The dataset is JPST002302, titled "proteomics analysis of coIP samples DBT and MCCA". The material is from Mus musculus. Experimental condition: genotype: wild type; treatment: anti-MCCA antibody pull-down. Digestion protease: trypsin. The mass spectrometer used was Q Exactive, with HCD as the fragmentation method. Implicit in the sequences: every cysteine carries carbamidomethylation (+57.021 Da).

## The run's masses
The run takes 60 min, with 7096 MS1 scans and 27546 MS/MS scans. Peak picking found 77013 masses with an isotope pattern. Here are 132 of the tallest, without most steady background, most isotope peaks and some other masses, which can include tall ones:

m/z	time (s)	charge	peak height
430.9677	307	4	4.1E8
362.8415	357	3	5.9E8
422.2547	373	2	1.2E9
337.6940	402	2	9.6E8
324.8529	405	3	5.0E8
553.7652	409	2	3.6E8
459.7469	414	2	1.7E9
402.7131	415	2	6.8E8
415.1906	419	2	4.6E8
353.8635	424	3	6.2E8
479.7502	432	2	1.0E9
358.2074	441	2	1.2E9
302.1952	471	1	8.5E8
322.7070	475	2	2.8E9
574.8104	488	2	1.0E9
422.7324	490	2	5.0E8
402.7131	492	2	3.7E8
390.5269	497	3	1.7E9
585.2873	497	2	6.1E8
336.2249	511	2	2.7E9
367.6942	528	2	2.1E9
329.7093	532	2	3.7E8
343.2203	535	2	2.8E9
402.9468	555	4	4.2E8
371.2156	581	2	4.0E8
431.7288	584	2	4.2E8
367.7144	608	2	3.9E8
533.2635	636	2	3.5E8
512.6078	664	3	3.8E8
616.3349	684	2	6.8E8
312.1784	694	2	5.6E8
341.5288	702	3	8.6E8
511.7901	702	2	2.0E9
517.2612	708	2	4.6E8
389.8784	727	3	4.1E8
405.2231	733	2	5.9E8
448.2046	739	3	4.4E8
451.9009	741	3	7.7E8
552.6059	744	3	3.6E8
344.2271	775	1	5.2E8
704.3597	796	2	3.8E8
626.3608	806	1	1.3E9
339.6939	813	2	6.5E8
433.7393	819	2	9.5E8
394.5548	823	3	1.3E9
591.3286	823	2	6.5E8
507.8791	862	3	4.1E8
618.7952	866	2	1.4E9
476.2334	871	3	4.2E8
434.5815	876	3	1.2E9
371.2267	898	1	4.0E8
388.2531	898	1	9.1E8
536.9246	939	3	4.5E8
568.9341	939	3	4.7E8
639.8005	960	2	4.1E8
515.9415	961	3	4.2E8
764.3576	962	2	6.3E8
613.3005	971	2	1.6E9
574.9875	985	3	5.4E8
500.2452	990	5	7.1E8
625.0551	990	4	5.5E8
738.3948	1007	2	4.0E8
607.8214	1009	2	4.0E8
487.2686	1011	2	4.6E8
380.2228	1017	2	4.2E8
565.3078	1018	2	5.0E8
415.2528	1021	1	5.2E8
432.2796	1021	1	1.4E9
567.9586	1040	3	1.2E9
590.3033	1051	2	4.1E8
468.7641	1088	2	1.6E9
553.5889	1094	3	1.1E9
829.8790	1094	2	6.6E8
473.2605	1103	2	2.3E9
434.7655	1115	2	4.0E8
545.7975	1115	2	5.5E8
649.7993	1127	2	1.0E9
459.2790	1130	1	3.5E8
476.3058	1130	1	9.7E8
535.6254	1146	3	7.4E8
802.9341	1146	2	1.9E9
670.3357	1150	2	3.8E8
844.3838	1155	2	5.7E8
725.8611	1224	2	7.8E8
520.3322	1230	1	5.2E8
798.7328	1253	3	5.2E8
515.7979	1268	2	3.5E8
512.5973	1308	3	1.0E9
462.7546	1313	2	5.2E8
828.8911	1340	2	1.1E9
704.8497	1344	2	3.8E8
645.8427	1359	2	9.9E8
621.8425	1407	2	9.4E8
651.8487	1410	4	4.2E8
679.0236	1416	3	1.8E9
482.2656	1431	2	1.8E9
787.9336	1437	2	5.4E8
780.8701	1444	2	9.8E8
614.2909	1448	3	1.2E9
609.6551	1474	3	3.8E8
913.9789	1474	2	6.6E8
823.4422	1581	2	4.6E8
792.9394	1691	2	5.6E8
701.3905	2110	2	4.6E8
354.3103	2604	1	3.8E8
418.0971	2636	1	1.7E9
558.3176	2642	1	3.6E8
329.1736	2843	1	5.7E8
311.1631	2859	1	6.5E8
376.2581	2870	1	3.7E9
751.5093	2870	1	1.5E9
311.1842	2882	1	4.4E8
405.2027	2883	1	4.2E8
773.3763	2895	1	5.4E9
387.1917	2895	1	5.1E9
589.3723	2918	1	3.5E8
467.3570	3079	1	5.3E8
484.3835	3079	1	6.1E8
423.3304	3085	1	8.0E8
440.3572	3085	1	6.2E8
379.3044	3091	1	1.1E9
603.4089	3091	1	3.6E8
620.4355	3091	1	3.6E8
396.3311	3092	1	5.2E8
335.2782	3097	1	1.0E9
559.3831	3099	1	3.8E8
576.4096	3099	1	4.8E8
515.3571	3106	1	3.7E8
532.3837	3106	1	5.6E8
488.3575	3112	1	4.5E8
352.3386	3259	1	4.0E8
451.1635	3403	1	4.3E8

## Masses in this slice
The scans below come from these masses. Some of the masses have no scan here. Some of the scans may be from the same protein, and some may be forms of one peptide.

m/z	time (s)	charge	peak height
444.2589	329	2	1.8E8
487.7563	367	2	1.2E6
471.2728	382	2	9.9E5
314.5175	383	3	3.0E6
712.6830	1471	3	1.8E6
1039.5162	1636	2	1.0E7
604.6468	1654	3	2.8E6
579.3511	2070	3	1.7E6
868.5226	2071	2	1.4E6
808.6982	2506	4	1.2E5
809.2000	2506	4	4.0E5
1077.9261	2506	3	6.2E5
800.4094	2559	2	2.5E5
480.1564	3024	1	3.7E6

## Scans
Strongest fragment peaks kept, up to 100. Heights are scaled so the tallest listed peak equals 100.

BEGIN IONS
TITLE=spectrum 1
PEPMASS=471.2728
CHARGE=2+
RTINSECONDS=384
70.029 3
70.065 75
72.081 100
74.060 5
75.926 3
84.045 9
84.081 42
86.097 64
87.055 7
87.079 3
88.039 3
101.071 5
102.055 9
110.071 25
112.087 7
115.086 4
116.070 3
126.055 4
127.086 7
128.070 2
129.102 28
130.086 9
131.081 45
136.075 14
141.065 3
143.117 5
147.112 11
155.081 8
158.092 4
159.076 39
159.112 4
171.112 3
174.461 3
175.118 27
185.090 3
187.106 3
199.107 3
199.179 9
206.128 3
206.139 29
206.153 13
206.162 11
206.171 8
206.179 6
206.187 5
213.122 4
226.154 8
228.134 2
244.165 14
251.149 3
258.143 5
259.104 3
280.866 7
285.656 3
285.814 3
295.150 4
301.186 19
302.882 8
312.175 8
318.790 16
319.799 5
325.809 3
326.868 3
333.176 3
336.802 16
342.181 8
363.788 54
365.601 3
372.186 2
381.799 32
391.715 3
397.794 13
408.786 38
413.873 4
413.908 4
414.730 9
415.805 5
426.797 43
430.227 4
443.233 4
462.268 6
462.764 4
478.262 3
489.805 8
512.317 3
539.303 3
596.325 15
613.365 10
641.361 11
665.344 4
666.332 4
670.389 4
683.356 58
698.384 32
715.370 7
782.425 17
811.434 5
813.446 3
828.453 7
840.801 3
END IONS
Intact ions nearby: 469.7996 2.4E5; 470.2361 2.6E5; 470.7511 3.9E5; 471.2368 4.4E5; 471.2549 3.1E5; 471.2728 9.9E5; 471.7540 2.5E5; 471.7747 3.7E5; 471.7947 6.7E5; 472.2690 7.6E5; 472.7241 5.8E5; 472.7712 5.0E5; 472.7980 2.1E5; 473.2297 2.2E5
Fragment matches: 70.065 = P immonium, 84.045 = E-H2O immonium, 84.081 = K-NH3 immonium, 86.097 = L/I immonium, 102.055 = E immonium, 112.087 = R-NH3 immonium, 129.102 = y1-H2O, 130.086 = y1-NH3, 147.112 = y1, 199.179 = a2, 226.154 = y2-H2O, 244.165 = y2, 301.186 = y3, 312.175 = b5-H2O++, 414.730 = y7++, 430.227 = y4, 462.268 = prec-H2O++, 462.764 = prec-NH3++, 512.317 = b4, 613.365 = a5, 641.361 = b5, 670.389 = a6, 698.384 = b6, 715.370 = y6, 811.434 = y7-NH3, 828.453 = y7
Candidate: ILREEGPK - 99%
From: Electrogenic aspartate/glutamate antiporter SLC25A13, mitochondrial (Slc25a13, Q9QXX4)

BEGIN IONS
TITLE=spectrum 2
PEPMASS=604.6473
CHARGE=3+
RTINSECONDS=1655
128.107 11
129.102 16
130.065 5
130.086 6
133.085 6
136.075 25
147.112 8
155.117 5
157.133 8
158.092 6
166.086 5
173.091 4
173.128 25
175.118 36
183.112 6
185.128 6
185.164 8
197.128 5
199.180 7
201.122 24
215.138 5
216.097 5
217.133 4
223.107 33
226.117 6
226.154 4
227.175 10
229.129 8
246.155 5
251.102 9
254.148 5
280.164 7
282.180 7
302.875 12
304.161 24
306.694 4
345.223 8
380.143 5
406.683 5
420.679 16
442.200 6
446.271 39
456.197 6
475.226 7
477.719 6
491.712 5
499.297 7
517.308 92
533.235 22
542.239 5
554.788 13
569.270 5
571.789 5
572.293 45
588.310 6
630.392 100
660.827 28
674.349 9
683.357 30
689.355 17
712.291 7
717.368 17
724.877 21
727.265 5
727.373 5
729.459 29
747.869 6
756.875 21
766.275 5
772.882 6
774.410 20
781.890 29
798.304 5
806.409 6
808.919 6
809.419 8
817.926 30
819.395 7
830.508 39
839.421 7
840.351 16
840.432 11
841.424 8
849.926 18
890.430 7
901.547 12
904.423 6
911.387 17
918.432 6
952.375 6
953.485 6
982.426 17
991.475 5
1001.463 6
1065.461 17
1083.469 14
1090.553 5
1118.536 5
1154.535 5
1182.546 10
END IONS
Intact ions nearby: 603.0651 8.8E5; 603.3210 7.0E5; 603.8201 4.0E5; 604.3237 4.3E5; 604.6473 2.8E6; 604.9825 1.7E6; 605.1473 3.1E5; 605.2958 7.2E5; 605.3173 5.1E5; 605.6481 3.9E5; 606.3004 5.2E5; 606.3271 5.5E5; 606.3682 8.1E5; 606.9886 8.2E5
Fragment matches: 157.133 = LA-CO internal, 158.092 = y1-NH3, 173.091 = AT internal, 173.128 = a2, 175.118 = y1, 183.112 = b2-H2O, 185.128 = LA internal, 201.122 = b2, 229.129 = y2-NH3, 246.155 = y2, 282.180 = b3-H2O, 306.694 = y6-H2O++, 345.223 = y3, 446.271 = y4, 499.297 = y5-H2O, 517.308 = y5, 630.392 = y6, 674.349 = y14-H2O++, 683.357 = y14++, 712.291 = b7, 724.877 = y15-CH4SO++, 729.459 = y7, 747.869 = y15-H2O++, 756.875 = y15++, 774.410 = y16-CH4SO++, 806.409 = y16++, 817.926 = y17-CH4SO++, 830.508 = y8, 840.351 = b8, 849.926 = y17++, 901.547 = y9, 911.387 = b9, 918.432 = b10-CH4SO, 982.426 = b10, 1065.461 = b11-H2O, 1083.469 = b11, 1118.536 = b12-CH4SO, 1182.546 = b12
Candidate: ISVM(ox)GGEQAATVLATVAR with a sodium ion in place of a proton (+21.982 Da); the site is not settled - 90%
From: Methylcrotonoyl-CoA carboxylase beta chain, mitochondrial (Mccc2, Q3ULD5)

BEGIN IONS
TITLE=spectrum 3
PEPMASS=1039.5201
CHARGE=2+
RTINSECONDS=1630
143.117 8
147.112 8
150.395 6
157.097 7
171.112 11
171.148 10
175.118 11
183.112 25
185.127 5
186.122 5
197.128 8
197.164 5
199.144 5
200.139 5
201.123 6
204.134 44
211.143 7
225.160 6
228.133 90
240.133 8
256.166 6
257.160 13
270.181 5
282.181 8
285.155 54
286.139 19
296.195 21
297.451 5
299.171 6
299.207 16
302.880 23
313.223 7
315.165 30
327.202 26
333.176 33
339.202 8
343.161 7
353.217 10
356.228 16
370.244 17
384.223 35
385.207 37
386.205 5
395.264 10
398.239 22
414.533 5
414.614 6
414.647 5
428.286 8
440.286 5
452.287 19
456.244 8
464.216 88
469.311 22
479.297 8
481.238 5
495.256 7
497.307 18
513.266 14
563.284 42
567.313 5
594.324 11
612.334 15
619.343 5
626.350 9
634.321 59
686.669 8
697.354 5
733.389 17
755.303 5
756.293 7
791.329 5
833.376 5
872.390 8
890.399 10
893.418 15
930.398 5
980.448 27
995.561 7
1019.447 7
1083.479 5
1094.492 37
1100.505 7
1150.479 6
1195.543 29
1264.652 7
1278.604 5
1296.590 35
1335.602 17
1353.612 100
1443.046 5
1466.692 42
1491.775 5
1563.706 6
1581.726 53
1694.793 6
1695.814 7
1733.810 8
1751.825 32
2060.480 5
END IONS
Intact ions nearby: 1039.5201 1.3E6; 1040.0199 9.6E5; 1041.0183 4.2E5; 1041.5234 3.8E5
Fragment matches: 143.117 = AV-CO internal, 147.112 = y1, 157.097 = VG internal, 171.112 = AV internal, 171.148 = VV-CO internal, 186.122 = y2-H2O, 199.144 = VV internal, 200.139 = a3, 204.134 = y2, 228.133 = b3, 256.166 = VVG internal, 270.181 = AVV internal, 286.139 = GID internal, 299.207 = a4, 315.165 = y3-H2O, 327.202 = b4, 333.176 = y3, 356.228 = a5, 384.223 = b5, 385.207 = VGID internal, 464.216 = y4, 469.311 = a6, 479.297 = b6-H2O, 497.307 = b6, 563.284 = y5, 594.324 = b7-H2O, 612.334 = b7, 634.321 = y6, 733.389 = y7, 893.418 = y8, 980.448 = y9, 1094.492 = y10, 1195.543 = y11, 1296.590 = y12, 1335.602 = y13-H2O, 1353.612 = y13, 1466.692 = y14, 1563.706 = y15-H2O, 1581.726 = y15, 1694.793 = y16, 1733.810 = y17-H2O, 1751.825 = y17
Candidate: GAVVGIDLGTTNSCVAVMEGK - 90%
From: Stress-70 protein, mitochondrial (Hspa9, P38647)

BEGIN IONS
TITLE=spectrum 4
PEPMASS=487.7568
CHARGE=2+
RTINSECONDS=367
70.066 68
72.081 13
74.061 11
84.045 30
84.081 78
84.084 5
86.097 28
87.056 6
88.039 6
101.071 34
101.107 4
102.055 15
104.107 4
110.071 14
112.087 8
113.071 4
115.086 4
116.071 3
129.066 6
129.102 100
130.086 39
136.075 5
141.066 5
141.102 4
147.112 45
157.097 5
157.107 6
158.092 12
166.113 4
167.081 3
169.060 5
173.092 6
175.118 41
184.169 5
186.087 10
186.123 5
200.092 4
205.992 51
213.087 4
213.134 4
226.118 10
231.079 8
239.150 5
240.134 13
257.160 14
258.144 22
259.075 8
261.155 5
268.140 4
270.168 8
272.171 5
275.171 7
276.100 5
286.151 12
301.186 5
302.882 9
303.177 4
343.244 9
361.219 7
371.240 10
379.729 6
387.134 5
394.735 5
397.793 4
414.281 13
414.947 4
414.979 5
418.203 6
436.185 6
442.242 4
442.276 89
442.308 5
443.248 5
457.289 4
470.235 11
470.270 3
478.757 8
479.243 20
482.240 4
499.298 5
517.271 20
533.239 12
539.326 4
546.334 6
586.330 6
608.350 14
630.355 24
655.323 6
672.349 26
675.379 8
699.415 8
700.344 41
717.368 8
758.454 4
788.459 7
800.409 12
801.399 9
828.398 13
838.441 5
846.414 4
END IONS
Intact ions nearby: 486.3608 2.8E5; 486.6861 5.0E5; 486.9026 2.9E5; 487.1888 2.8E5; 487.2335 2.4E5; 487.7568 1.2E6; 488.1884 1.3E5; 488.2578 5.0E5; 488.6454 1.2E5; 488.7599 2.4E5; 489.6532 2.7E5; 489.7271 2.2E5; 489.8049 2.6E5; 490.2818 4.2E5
Fragment matches: 70.066 = P immonium, 72.081 = V immonium, 84.045 = E-H2O immonium, 84.081 = K-NH3 immonium, 101.107 = K immonium, 102.055 = a1, 112.087 = R-NH3 immonium, 157.107 = y1-H2O, 158.092 = y1-NH3, 175.118 = y1, 240.134 = b2-H2O, 257.160 = y5++, 258.144 = b2, 272.171 = y2, 276.100 = GM(ox)A internal, 371.240 = y3, 442.276 = y4, 478.757 = prec-H2O++, 479.243 = prec-NH3++, 533.239 = b5, 700.344 = y7-NH3, 717.368 = y7
Candidate: EKGM(ox)AAVPR - 95%
From: Glutamate decarboxylase 2 (Gad2, P48320)

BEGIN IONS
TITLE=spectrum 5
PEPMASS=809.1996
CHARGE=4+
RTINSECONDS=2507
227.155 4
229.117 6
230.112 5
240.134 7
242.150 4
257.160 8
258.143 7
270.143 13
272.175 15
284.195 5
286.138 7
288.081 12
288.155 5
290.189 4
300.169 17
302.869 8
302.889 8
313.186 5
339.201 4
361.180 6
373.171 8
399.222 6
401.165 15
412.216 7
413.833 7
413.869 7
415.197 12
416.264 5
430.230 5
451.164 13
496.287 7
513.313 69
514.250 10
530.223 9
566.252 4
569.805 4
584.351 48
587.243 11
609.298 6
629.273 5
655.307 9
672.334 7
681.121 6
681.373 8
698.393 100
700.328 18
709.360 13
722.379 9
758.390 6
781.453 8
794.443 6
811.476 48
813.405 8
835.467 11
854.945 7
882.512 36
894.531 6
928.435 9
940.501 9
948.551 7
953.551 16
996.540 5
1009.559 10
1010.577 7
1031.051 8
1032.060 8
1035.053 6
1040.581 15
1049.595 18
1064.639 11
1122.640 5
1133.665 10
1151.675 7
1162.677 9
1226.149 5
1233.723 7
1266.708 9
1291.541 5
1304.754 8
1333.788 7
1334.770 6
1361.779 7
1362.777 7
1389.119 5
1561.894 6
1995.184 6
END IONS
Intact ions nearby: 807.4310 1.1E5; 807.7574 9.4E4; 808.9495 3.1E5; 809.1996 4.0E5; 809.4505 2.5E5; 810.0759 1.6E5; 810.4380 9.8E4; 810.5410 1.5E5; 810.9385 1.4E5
Fragment matches: 229.117 = ID internal, 230.112 = SAA internal, 240.134 = GLS-H2O internal, 242.150 = IQ internal, 257.160 = y4++, 258.143 = GLS internal, 270.143 = SLS-H2O internal, 272.175 = a2, 284.195 = GII internal, 286.138 = DGI internal, 288.081 = DDG internal, 288.155 = SLS internal, 300.169 = b2, 339.201 = PIQ internal, 399.222 = DGII internal, 401.165 = DDGI internal, 415.197 = b3, 416.264 = y3, 496.287 = y4-NH3, 513.313 = y4, 530.223 = b4, 584.351 = y5, 587.243 = b5, 672.334 = a6, 698.393 = y6, 700.328 = b6, 794.443 = y7-NH3, 811.476 = y7, 813.405 = b7, 854.945 = b15++, 882.512 = y8, 928.435 = b8, 953.551 = y9, 996.540 = b18++, 1031.051 = b19-H2O++, 1040.581 = y10
Candidate: LWDDGIIDPVDTRLVLGLSLSAALNAPIQR via the M+2 peak - 99%
From: Methylcrotonoyl-CoA carboxylase beta chain, mitochondrial (Mccc2, Q3ULD5)

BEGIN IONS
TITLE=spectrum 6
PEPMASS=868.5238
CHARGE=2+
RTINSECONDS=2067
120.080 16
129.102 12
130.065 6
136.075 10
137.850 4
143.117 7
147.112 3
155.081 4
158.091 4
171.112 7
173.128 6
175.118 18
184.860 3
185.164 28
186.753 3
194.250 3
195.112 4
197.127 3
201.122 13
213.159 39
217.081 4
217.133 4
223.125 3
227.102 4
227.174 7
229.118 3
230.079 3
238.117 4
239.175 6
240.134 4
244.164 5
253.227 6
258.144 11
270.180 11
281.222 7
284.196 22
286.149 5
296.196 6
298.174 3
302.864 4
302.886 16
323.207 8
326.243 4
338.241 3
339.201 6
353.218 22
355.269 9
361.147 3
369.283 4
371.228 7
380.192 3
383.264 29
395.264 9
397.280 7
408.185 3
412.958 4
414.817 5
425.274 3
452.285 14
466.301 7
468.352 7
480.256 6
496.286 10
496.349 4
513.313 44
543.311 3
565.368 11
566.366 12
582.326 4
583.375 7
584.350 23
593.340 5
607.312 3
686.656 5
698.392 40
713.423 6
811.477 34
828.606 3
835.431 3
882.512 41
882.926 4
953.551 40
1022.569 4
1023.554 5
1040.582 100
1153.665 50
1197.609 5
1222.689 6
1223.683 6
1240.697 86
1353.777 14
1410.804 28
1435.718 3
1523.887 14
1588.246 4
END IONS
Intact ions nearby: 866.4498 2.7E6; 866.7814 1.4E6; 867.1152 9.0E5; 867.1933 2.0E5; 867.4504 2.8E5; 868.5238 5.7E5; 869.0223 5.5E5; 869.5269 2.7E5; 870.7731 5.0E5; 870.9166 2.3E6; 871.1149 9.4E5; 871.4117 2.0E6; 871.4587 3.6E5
Fragment matches: 143.117 = LG-CO internal, 158.091 = y1-NH3, 171.112 = LG internal, 173.128 = LS-CO internal, 175.118 = y1, 185.164 = a2, 201.122 = LS internal, 213.159 = b2, 240.134 = GLS-H2O internal, 258.144 = GLS internal, 270.180 = VLG internal, 284.196 = LGL internal, 286.149 = y2-NH3, 326.243 = b3, 339.201 = PIQ internal, 355.269 = a4, 371.228 = LGLS internal, 383.264 = b4, 468.352 = a5, 496.286 = y4-NH3, 496.349 = b5, 513.313 = y4, 565.368 = b6-H2O, 583.375 = b6, 584.350 = y5, 698.392 = y6, 811.477 = y7, 882.512 = y8, 953.551 = y9, 1022.569 = y10-H2O, 1023.554 = y10-NH3, 1040.582 = y10, 1153.665 = y11, 1222.689 = y12-H2O, 1223.683 = y12-H2O M+1, 1240.697 = y12, 1353.777 = y13, 1410.804 = y14, 1523.887 = y15
Candidate: LVLGLSLSAALNAPIQR - 99%
From: Methylcrotonoyl-CoA carboxylase beta chain, mitochondrial (Mccc2, Q3ULD5)

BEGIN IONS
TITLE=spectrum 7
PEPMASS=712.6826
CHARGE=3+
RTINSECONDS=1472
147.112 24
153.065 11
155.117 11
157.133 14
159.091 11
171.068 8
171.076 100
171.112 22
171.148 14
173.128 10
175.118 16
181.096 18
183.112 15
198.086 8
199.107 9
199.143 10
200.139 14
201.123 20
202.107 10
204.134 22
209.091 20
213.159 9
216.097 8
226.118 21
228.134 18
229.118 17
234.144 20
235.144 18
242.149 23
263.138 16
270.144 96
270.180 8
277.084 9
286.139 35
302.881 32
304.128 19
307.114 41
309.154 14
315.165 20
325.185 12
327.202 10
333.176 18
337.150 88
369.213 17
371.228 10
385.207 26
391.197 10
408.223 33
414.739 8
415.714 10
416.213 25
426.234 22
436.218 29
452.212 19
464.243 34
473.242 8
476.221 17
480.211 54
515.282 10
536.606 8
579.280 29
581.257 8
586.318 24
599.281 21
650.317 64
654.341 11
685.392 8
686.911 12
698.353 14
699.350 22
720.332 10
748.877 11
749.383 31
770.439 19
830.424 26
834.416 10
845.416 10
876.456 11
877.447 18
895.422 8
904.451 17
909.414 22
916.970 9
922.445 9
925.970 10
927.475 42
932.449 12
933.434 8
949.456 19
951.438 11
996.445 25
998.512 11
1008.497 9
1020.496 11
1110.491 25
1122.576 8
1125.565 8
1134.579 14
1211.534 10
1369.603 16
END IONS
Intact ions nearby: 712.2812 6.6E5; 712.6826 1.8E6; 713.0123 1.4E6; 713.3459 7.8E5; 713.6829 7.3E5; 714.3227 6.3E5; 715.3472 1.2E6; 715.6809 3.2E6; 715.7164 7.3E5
Relative to scan 3, the neutral mass is about 58.00 Da heavier. Shared peaks include scan 3's y1, y2 and y3.
Fragment matches: 147.112 = y1, 153.065 = b2-H2O, 171.076 = b2, 204.134 = y2, 242.149 = a3, 270.144 = b3, 270.180 = AVV internal, 286.139 = GID internal, 315.165 = y3-H2O, 327.202 = AVVG internal, 333.176 = y3, 369.213 = b4, 385.207 = VGID internal, 408.223 = b5-H2O, 416.213 = y4-CH4SO, 426.234 = b5, 480.211 = y4, 515.282 = y5-CH4SO, 579.280 = y5, 586.318 = y6-CH4SO, 650.317 = y6, 654.341 = b7, 749.383 = y7, 845.416 = y8-CH4SO, 909.414 = y8, 932.449 = y9-CH4SO, 996.445 = y9, 1110.491 = y10, 1122.576 = b12-H2O, 1211.534 = y11, 1369.603 = y13
Candidate: (ac)-GAVVGIDLGTTNSCVAVM(ox)EGK - 85%
From: Stress-70 protein, mitochondrial (Hspa9, P38647)

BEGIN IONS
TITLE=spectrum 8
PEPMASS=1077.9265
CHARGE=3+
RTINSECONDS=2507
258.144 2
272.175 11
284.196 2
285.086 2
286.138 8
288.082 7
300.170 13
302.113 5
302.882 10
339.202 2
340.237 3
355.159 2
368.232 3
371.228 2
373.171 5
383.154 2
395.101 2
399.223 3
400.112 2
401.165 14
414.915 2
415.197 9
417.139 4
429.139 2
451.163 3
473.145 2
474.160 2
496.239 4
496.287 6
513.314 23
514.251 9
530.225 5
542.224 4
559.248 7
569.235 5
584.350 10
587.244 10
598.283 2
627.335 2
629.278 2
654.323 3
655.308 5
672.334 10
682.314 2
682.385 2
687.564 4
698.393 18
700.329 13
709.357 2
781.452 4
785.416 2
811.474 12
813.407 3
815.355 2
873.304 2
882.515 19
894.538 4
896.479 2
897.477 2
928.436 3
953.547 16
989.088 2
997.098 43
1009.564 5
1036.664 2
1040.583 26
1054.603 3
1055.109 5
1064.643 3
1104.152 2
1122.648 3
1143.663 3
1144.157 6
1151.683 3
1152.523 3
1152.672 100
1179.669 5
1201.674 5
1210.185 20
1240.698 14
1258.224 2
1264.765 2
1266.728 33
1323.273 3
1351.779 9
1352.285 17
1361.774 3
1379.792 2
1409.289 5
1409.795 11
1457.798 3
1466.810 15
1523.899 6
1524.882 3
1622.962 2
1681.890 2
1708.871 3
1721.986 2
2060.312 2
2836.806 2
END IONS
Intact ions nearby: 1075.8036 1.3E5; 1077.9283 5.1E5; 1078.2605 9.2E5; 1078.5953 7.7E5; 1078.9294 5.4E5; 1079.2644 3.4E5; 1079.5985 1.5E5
Relative to scan 6, the neutral mass is about 1495.72 Da heavier. Shared peaks include that scan's y5, y6, y7, y8, y9, y10, y12 and y15.
Fragment matches: 258.144 = GLS internal, 272.175 = a2, 284.196 = GII internal, 286.138 = DGI internal, 288.082 = DDG internal, 300.170 = b2, 302.113 = WD internal, 339.202 = PIQ internal, 371.228 = LGLS internal, 399.223 = DGII internal, 401.165 = DDGI internal, 415.197 = b3, 417.139 = WDD internal, 474.160 = WDDG internal, 496.287 = y4-NH3, 513.314 = y4, 530.225 = b4, 559.248 = a5, 569.235 = b5-H2O, 584.350 = y5, 587.244 = b5, 672.334 = a6, 682.314 = b6-H2O, 682.385 = PVDTRL internal, 698.393 = y6, 700.329 = b6, 785.416 = a7, 811.474 = y7, 813.407 = b7, 882.515 = y8, 928.436 = b8, 953.547 = y9, 997.098 = y19++, 1040.583 = y10, 1054.603 = y20++, 1055.109 = y20++ M+1, 1104.152 = y21++, 1143.663 = y22-H2O++, 1144.157 = y22-NH3++, 1152.672 = y22++, 1201.674 = y23-NH3++, 1210.185 = y23++, 1240.698 = y12, 1258.224 = y24-NH3++, 1266.728 = y24++, 1323.273 = y25++, 1351.779 = y26++, 1352.285 = y26++ M+1, 1409.289 = y27++, 1409.795 = y27++ M+1, 1457.798 = y28-H2O++, 1466.810 = y28++, 1523.899 = y15, 1622.962 = y16
Candidate: LWDDGIIDPVDTRLVLGLSLSAALNAPIQR - 99%
From: Methylcrotonoyl-CoA carboxylase beta chain, mitochondrial (Mccc2, Q3ULD5)

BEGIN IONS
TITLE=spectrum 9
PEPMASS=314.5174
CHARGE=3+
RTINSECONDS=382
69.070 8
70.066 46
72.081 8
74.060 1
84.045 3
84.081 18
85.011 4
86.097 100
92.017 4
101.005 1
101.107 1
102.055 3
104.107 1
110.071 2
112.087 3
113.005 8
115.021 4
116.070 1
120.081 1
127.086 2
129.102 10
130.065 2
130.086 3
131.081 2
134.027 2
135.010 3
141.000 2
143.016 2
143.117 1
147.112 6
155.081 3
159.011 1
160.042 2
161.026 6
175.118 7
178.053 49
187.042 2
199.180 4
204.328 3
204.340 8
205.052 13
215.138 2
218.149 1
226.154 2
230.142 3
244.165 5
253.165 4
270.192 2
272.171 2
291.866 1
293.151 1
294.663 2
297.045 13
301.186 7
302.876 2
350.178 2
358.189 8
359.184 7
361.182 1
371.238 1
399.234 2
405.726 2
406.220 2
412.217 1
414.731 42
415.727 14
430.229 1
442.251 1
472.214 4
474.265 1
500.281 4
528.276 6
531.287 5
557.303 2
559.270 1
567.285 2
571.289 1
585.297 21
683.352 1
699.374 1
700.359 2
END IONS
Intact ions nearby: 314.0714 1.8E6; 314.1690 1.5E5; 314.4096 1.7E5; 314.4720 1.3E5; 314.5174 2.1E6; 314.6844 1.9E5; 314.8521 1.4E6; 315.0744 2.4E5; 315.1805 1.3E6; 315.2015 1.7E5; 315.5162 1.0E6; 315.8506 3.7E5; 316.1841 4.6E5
The same neutral mass as scan 1, in a different charge state and at about the same time. Shared peaks include that scan's y1, y2, y3, y4 and y7++.
Fragment matches: 70.066 = P immonium, 74.060 = y1++, 84.045 = E-H2O immonium, 84.081 = K-NH3 immonium, 86.097 = L/I immonium, 101.107 = K immonium, 102.055 = E immonium, 112.087 = R-NH3 immonium, 127.086 = GP-CO internal, 129.102 = y1-H2O, 130.086 = y1-NH3, 147.112 = y1, 155.081 = GP internal, 199.180 = a2, 226.154 = y2-H2O, 244.165 = y2, 270.192 = LR internal, 301.186 = y3, 358.189 = y6++, 399.234 = LRE internal, 405.726 = y7-H2O++, 406.220 = y7-NH3++, 412.217 = y4-H2O, 414.731 = y7++, 430.229 = y4, 472.214 = REEG internal, 528.276 = LREE internal, 559.270 = y5
Candidate: ILREEGPK - 99%
From: Electrogenic aspartate/glutamate antiporter SLC25A13, mitochondrial (Slc25a13, Q9QXX4)

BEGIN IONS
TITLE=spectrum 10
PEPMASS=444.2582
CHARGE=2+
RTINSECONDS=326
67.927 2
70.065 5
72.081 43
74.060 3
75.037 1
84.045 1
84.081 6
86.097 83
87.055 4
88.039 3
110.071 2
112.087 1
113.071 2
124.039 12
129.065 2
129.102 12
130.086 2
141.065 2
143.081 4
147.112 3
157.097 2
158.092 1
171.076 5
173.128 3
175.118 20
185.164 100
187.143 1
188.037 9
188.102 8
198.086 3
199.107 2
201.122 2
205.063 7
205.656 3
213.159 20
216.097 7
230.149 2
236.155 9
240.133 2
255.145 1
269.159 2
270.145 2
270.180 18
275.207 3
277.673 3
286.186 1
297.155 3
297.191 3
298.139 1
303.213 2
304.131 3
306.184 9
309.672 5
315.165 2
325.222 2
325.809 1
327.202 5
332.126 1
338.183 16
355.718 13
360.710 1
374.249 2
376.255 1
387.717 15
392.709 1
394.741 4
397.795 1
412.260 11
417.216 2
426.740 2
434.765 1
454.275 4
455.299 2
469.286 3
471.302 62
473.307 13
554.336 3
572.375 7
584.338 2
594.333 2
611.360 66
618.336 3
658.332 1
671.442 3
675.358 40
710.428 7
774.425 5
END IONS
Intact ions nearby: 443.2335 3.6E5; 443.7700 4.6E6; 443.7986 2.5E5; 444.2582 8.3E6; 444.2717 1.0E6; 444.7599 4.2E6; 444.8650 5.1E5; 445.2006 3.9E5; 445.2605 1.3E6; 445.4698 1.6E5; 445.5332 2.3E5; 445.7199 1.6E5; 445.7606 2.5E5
Fragment matches: 70.065 = P immonium, 72.081 = V immonium, 84.081 = K-NH3 immonium, 86.097 = L/I immonium, 112.087 = R-NH3 immonium, 129.102 = VG-CO internal, 157.097 = VG internal, 158.092 = y1-NH3, 175.118 = y1, 185.164 = a2, 205.063 = GM(ox) internal, 213.159 = b2, 236.155 = y4++, 270.180 = b3, 277.673 = y5-CH4SO++, 286.186 = y2-NH3, 297.191 = PAK internal, 303.213 = y2, 304.131 = VGM(ox) internal, 306.184 = y6-CH4SO++, 309.672 = y5++, 338.183 = y6++, 355.718 = y7-CH4SO++, 374.249 = y3, 387.717 = y7++, 412.260 = prec-CH4SO++, 417.216 = b4, 454.275 = y4-NH3, 471.302 = y4, 554.336 = y5-CH4SO, 611.360 = y6-CH4SO, 618.336 = y5, 658.332 = y6-NH3, 675.358 = y6, 710.428 = y7-CH4SO, 774.425 = y7
Candidate: LVGM(ox)PAKR - 99%
From: Stress-70 protein, mitochondrial (Hspa9, P38647)

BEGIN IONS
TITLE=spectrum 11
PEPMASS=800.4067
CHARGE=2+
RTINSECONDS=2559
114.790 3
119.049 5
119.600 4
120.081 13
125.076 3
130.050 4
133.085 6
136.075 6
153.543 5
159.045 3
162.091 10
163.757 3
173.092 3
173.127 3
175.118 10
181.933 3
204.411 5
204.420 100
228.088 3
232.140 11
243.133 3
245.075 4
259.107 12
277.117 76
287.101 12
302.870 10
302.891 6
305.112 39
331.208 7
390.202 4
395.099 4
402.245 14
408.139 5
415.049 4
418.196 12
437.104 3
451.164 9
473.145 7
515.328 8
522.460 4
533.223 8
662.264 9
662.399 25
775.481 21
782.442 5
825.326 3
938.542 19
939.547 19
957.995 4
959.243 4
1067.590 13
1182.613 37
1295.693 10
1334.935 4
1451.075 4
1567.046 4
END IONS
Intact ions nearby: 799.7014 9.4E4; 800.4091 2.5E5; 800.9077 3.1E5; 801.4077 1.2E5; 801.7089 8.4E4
Fragment matches: 120.081 = F immonium, 130.050 = a1, 136.075 = Y immonium, 175.118 = y1, 232.140 = y2, 245.075 = DE internal, 277.117 = a2, 287.101 = b2-H2O, 305.112 = b2, 331.208 = y3, 390.202 = a3, 402.245 = y4, 408.139 = DEY internal, 418.196 = b3, 515.328 = y5, 533.223 = b4, 662.264 = b5, 662.399 = y6, 775.481 = y7, 825.326 = b6, 938.542 = y8, 939.547 = y8 M+1, 1067.590 = y9, 1182.613 = y10, 1295.693 = y11
Candidate: (ac)-DFLDEYIFLAVGR - 80%
From: ATP-dependent RNA helicase DDX3X (Ddx3x, Q62167) (or a close relative), if the peptide is right

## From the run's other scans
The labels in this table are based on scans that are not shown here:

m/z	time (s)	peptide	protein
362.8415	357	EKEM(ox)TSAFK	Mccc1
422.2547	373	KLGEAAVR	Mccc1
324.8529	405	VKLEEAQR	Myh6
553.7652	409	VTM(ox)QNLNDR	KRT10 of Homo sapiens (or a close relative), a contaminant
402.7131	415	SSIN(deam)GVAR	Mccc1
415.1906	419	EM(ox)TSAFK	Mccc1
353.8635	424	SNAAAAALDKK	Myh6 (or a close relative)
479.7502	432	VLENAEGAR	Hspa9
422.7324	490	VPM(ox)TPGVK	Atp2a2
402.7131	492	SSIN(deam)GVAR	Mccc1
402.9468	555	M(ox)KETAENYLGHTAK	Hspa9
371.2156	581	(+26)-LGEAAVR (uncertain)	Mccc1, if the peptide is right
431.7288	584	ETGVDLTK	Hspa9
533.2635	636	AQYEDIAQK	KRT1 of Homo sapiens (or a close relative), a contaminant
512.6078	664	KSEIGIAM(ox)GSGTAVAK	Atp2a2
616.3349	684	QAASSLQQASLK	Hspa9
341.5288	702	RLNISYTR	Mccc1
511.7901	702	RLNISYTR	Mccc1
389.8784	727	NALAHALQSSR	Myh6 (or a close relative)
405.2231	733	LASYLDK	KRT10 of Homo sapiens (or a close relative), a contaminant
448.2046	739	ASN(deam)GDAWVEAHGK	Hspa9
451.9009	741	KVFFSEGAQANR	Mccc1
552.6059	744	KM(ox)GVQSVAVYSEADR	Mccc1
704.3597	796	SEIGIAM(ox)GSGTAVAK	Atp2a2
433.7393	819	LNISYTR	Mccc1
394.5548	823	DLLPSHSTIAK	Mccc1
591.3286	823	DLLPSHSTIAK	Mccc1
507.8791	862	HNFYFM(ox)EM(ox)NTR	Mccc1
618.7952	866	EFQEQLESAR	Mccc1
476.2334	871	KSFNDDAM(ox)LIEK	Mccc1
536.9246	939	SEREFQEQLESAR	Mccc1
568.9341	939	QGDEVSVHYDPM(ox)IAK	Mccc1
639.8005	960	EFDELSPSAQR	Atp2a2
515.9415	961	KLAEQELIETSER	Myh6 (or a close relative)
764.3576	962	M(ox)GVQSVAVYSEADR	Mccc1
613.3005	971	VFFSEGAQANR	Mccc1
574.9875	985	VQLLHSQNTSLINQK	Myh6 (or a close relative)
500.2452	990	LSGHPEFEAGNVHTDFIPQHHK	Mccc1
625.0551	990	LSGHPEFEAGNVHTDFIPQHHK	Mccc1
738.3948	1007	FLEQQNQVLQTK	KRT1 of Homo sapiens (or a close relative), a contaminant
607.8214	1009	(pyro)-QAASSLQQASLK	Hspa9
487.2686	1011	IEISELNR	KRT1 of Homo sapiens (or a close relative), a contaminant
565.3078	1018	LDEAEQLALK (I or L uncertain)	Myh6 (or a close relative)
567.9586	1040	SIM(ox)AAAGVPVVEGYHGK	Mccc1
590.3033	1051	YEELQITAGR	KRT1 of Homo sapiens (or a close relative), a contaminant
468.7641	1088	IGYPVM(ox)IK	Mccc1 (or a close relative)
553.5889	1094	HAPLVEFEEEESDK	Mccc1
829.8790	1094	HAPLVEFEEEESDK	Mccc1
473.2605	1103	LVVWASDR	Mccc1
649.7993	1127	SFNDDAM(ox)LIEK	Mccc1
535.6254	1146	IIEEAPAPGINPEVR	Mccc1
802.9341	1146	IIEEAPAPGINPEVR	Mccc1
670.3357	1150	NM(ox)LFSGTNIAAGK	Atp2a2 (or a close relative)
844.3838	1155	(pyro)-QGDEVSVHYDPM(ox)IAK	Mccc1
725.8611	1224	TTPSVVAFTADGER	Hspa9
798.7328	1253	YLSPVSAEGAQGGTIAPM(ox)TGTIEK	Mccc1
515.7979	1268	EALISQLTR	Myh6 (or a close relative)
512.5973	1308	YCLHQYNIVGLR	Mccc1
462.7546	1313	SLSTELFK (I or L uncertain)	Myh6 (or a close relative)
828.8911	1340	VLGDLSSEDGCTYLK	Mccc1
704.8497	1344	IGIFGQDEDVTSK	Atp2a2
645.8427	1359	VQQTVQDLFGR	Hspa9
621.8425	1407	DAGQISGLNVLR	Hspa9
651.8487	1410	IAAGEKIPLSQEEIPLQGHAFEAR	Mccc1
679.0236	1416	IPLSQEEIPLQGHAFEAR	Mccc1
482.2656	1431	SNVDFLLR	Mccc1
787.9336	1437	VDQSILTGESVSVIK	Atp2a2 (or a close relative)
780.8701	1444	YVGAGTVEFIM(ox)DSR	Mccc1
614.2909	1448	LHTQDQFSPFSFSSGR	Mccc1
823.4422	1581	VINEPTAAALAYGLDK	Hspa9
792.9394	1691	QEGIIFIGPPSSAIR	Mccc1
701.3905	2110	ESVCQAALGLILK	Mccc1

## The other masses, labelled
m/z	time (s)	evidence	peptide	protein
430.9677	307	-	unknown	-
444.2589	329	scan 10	LVGM(ox)PAKR	Hspa9
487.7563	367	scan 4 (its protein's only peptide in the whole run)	EKGM(ox)AAVPR	Gad2 (rests on one peptide)
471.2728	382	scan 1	ILREEGPK	Slc25a13
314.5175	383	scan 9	ILREEGPK	Slc25a13
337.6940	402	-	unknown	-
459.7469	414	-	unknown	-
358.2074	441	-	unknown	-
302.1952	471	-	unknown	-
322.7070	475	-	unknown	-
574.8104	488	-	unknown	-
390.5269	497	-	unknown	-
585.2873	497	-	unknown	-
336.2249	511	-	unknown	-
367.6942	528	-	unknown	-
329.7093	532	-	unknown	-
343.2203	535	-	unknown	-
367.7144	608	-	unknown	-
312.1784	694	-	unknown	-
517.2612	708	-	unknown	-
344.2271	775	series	probably an ethoxylated polymer, in a series with steps of C2H4O	-
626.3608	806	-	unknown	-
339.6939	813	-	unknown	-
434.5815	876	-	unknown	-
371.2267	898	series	probably an ethoxylated polymer, in a series with steps of C2H4O	-
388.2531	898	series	probably an ethoxylated polymer, in a series with steps of C2H4O	-
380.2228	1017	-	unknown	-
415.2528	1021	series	probably an ethoxylated polymer, in a series with steps of C2H4O	-
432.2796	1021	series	probably an ethoxylated polymer, in a series with steps of C2H4O	-
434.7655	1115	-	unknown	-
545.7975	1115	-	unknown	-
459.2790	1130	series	probably an ethoxylated polymer, in a series with steps of C2H4O	-
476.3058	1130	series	probably an ethoxylated polymer, in a series with steps of C2H4O	-
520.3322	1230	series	probably an ethoxylated polymer, in a series with steps of C2H4O	-
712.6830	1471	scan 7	(ac)-GAVVGIDLGTTNSCVAVM(ox)EGK	Hspa9
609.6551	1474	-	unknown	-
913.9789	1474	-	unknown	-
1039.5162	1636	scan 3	GAVVGIDLGTTNSCVAVMEGK	Hspa9
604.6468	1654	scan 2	ISVM(ox)GGEQAATVLATVAR + a sodium ion in place of a proton (+21.982 Da) (site open)	Mccc2
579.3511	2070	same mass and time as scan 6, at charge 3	LVLGLSLSAALNAPIQR	Mccc2
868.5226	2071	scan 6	LVLGLSLSAALNAPIQR	Mccc2
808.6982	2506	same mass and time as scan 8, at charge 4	LWDDGIIDPVDTRLVLGLSLSAALNAPIQR	Mccc2
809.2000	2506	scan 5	LWDDGIIDPVDTRLVLGLSLSAALNAPIQR via the M+2 peak	Mccc2
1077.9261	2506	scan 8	LWDDGIIDPVDTRLVLGLSLSAALNAPIQR	Mccc2
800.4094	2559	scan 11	(ac)-DFLDEYIFLAVGR (uncertain)	Ddx3x (or a close relative), if the peptide is right
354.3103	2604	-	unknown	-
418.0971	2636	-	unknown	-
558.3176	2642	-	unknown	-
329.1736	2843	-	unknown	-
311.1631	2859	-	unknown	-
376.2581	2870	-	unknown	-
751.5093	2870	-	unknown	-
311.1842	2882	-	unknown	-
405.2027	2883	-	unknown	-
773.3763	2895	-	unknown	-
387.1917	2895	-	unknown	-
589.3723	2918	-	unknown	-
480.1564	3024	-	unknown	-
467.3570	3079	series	probably an ethoxylated polymer, in a series with steps of C2H4O	-
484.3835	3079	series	probably an ethoxylated polymer, in a series with steps of C2H4O	-
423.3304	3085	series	probably an ethoxylated polymer, in a series with steps of C2H4O	-
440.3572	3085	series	probably an ethoxylated polymer, in a series with steps of C2H4O	-
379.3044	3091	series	probably an ethoxylated polymer, in a series with steps of C2H4O	-
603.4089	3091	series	probably an ethoxylated polymer, in a series with steps of C2H4O	-
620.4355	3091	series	probably an ethoxylated polymer, in a series with steps of C2H4O	-
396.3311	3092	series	probably an ethoxylated polymer, in a series with steps of C2H4O	-
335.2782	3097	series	probably an ethoxylated polymer, in a series with steps of C2H4O	-
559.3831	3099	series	probably an ethoxylated polymer, in a series with steps of C2H4O	-
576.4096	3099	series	probably an ethoxylated polymer, in a series with steps of C2H4O	-
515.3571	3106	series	probably an ethoxylated polymer, in a series with steps of C2H4O	-
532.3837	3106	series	probably an ethoxylated polymer, in a series with steps of C2H4O	-
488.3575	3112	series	probably an ethoxylated polymer, in a series with steps of C2H4O	-
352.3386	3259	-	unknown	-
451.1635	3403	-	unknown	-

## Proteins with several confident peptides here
- Scans 2, 5, 6 and 8: 3 peptides of Methylcrotonoyl-CoA carboxylase beta chain, mitochondrial (Mccc2, Q3ULD5). These scans cover residues 470-487 and 526-555 of its 563 residues.
- Scans 3, 7 and 10: 2 peptides of Stress-70 protein, mitochondrial (Hspa9, P38647). These scans cover residues 53-73 and 100-107 of its 679 residues.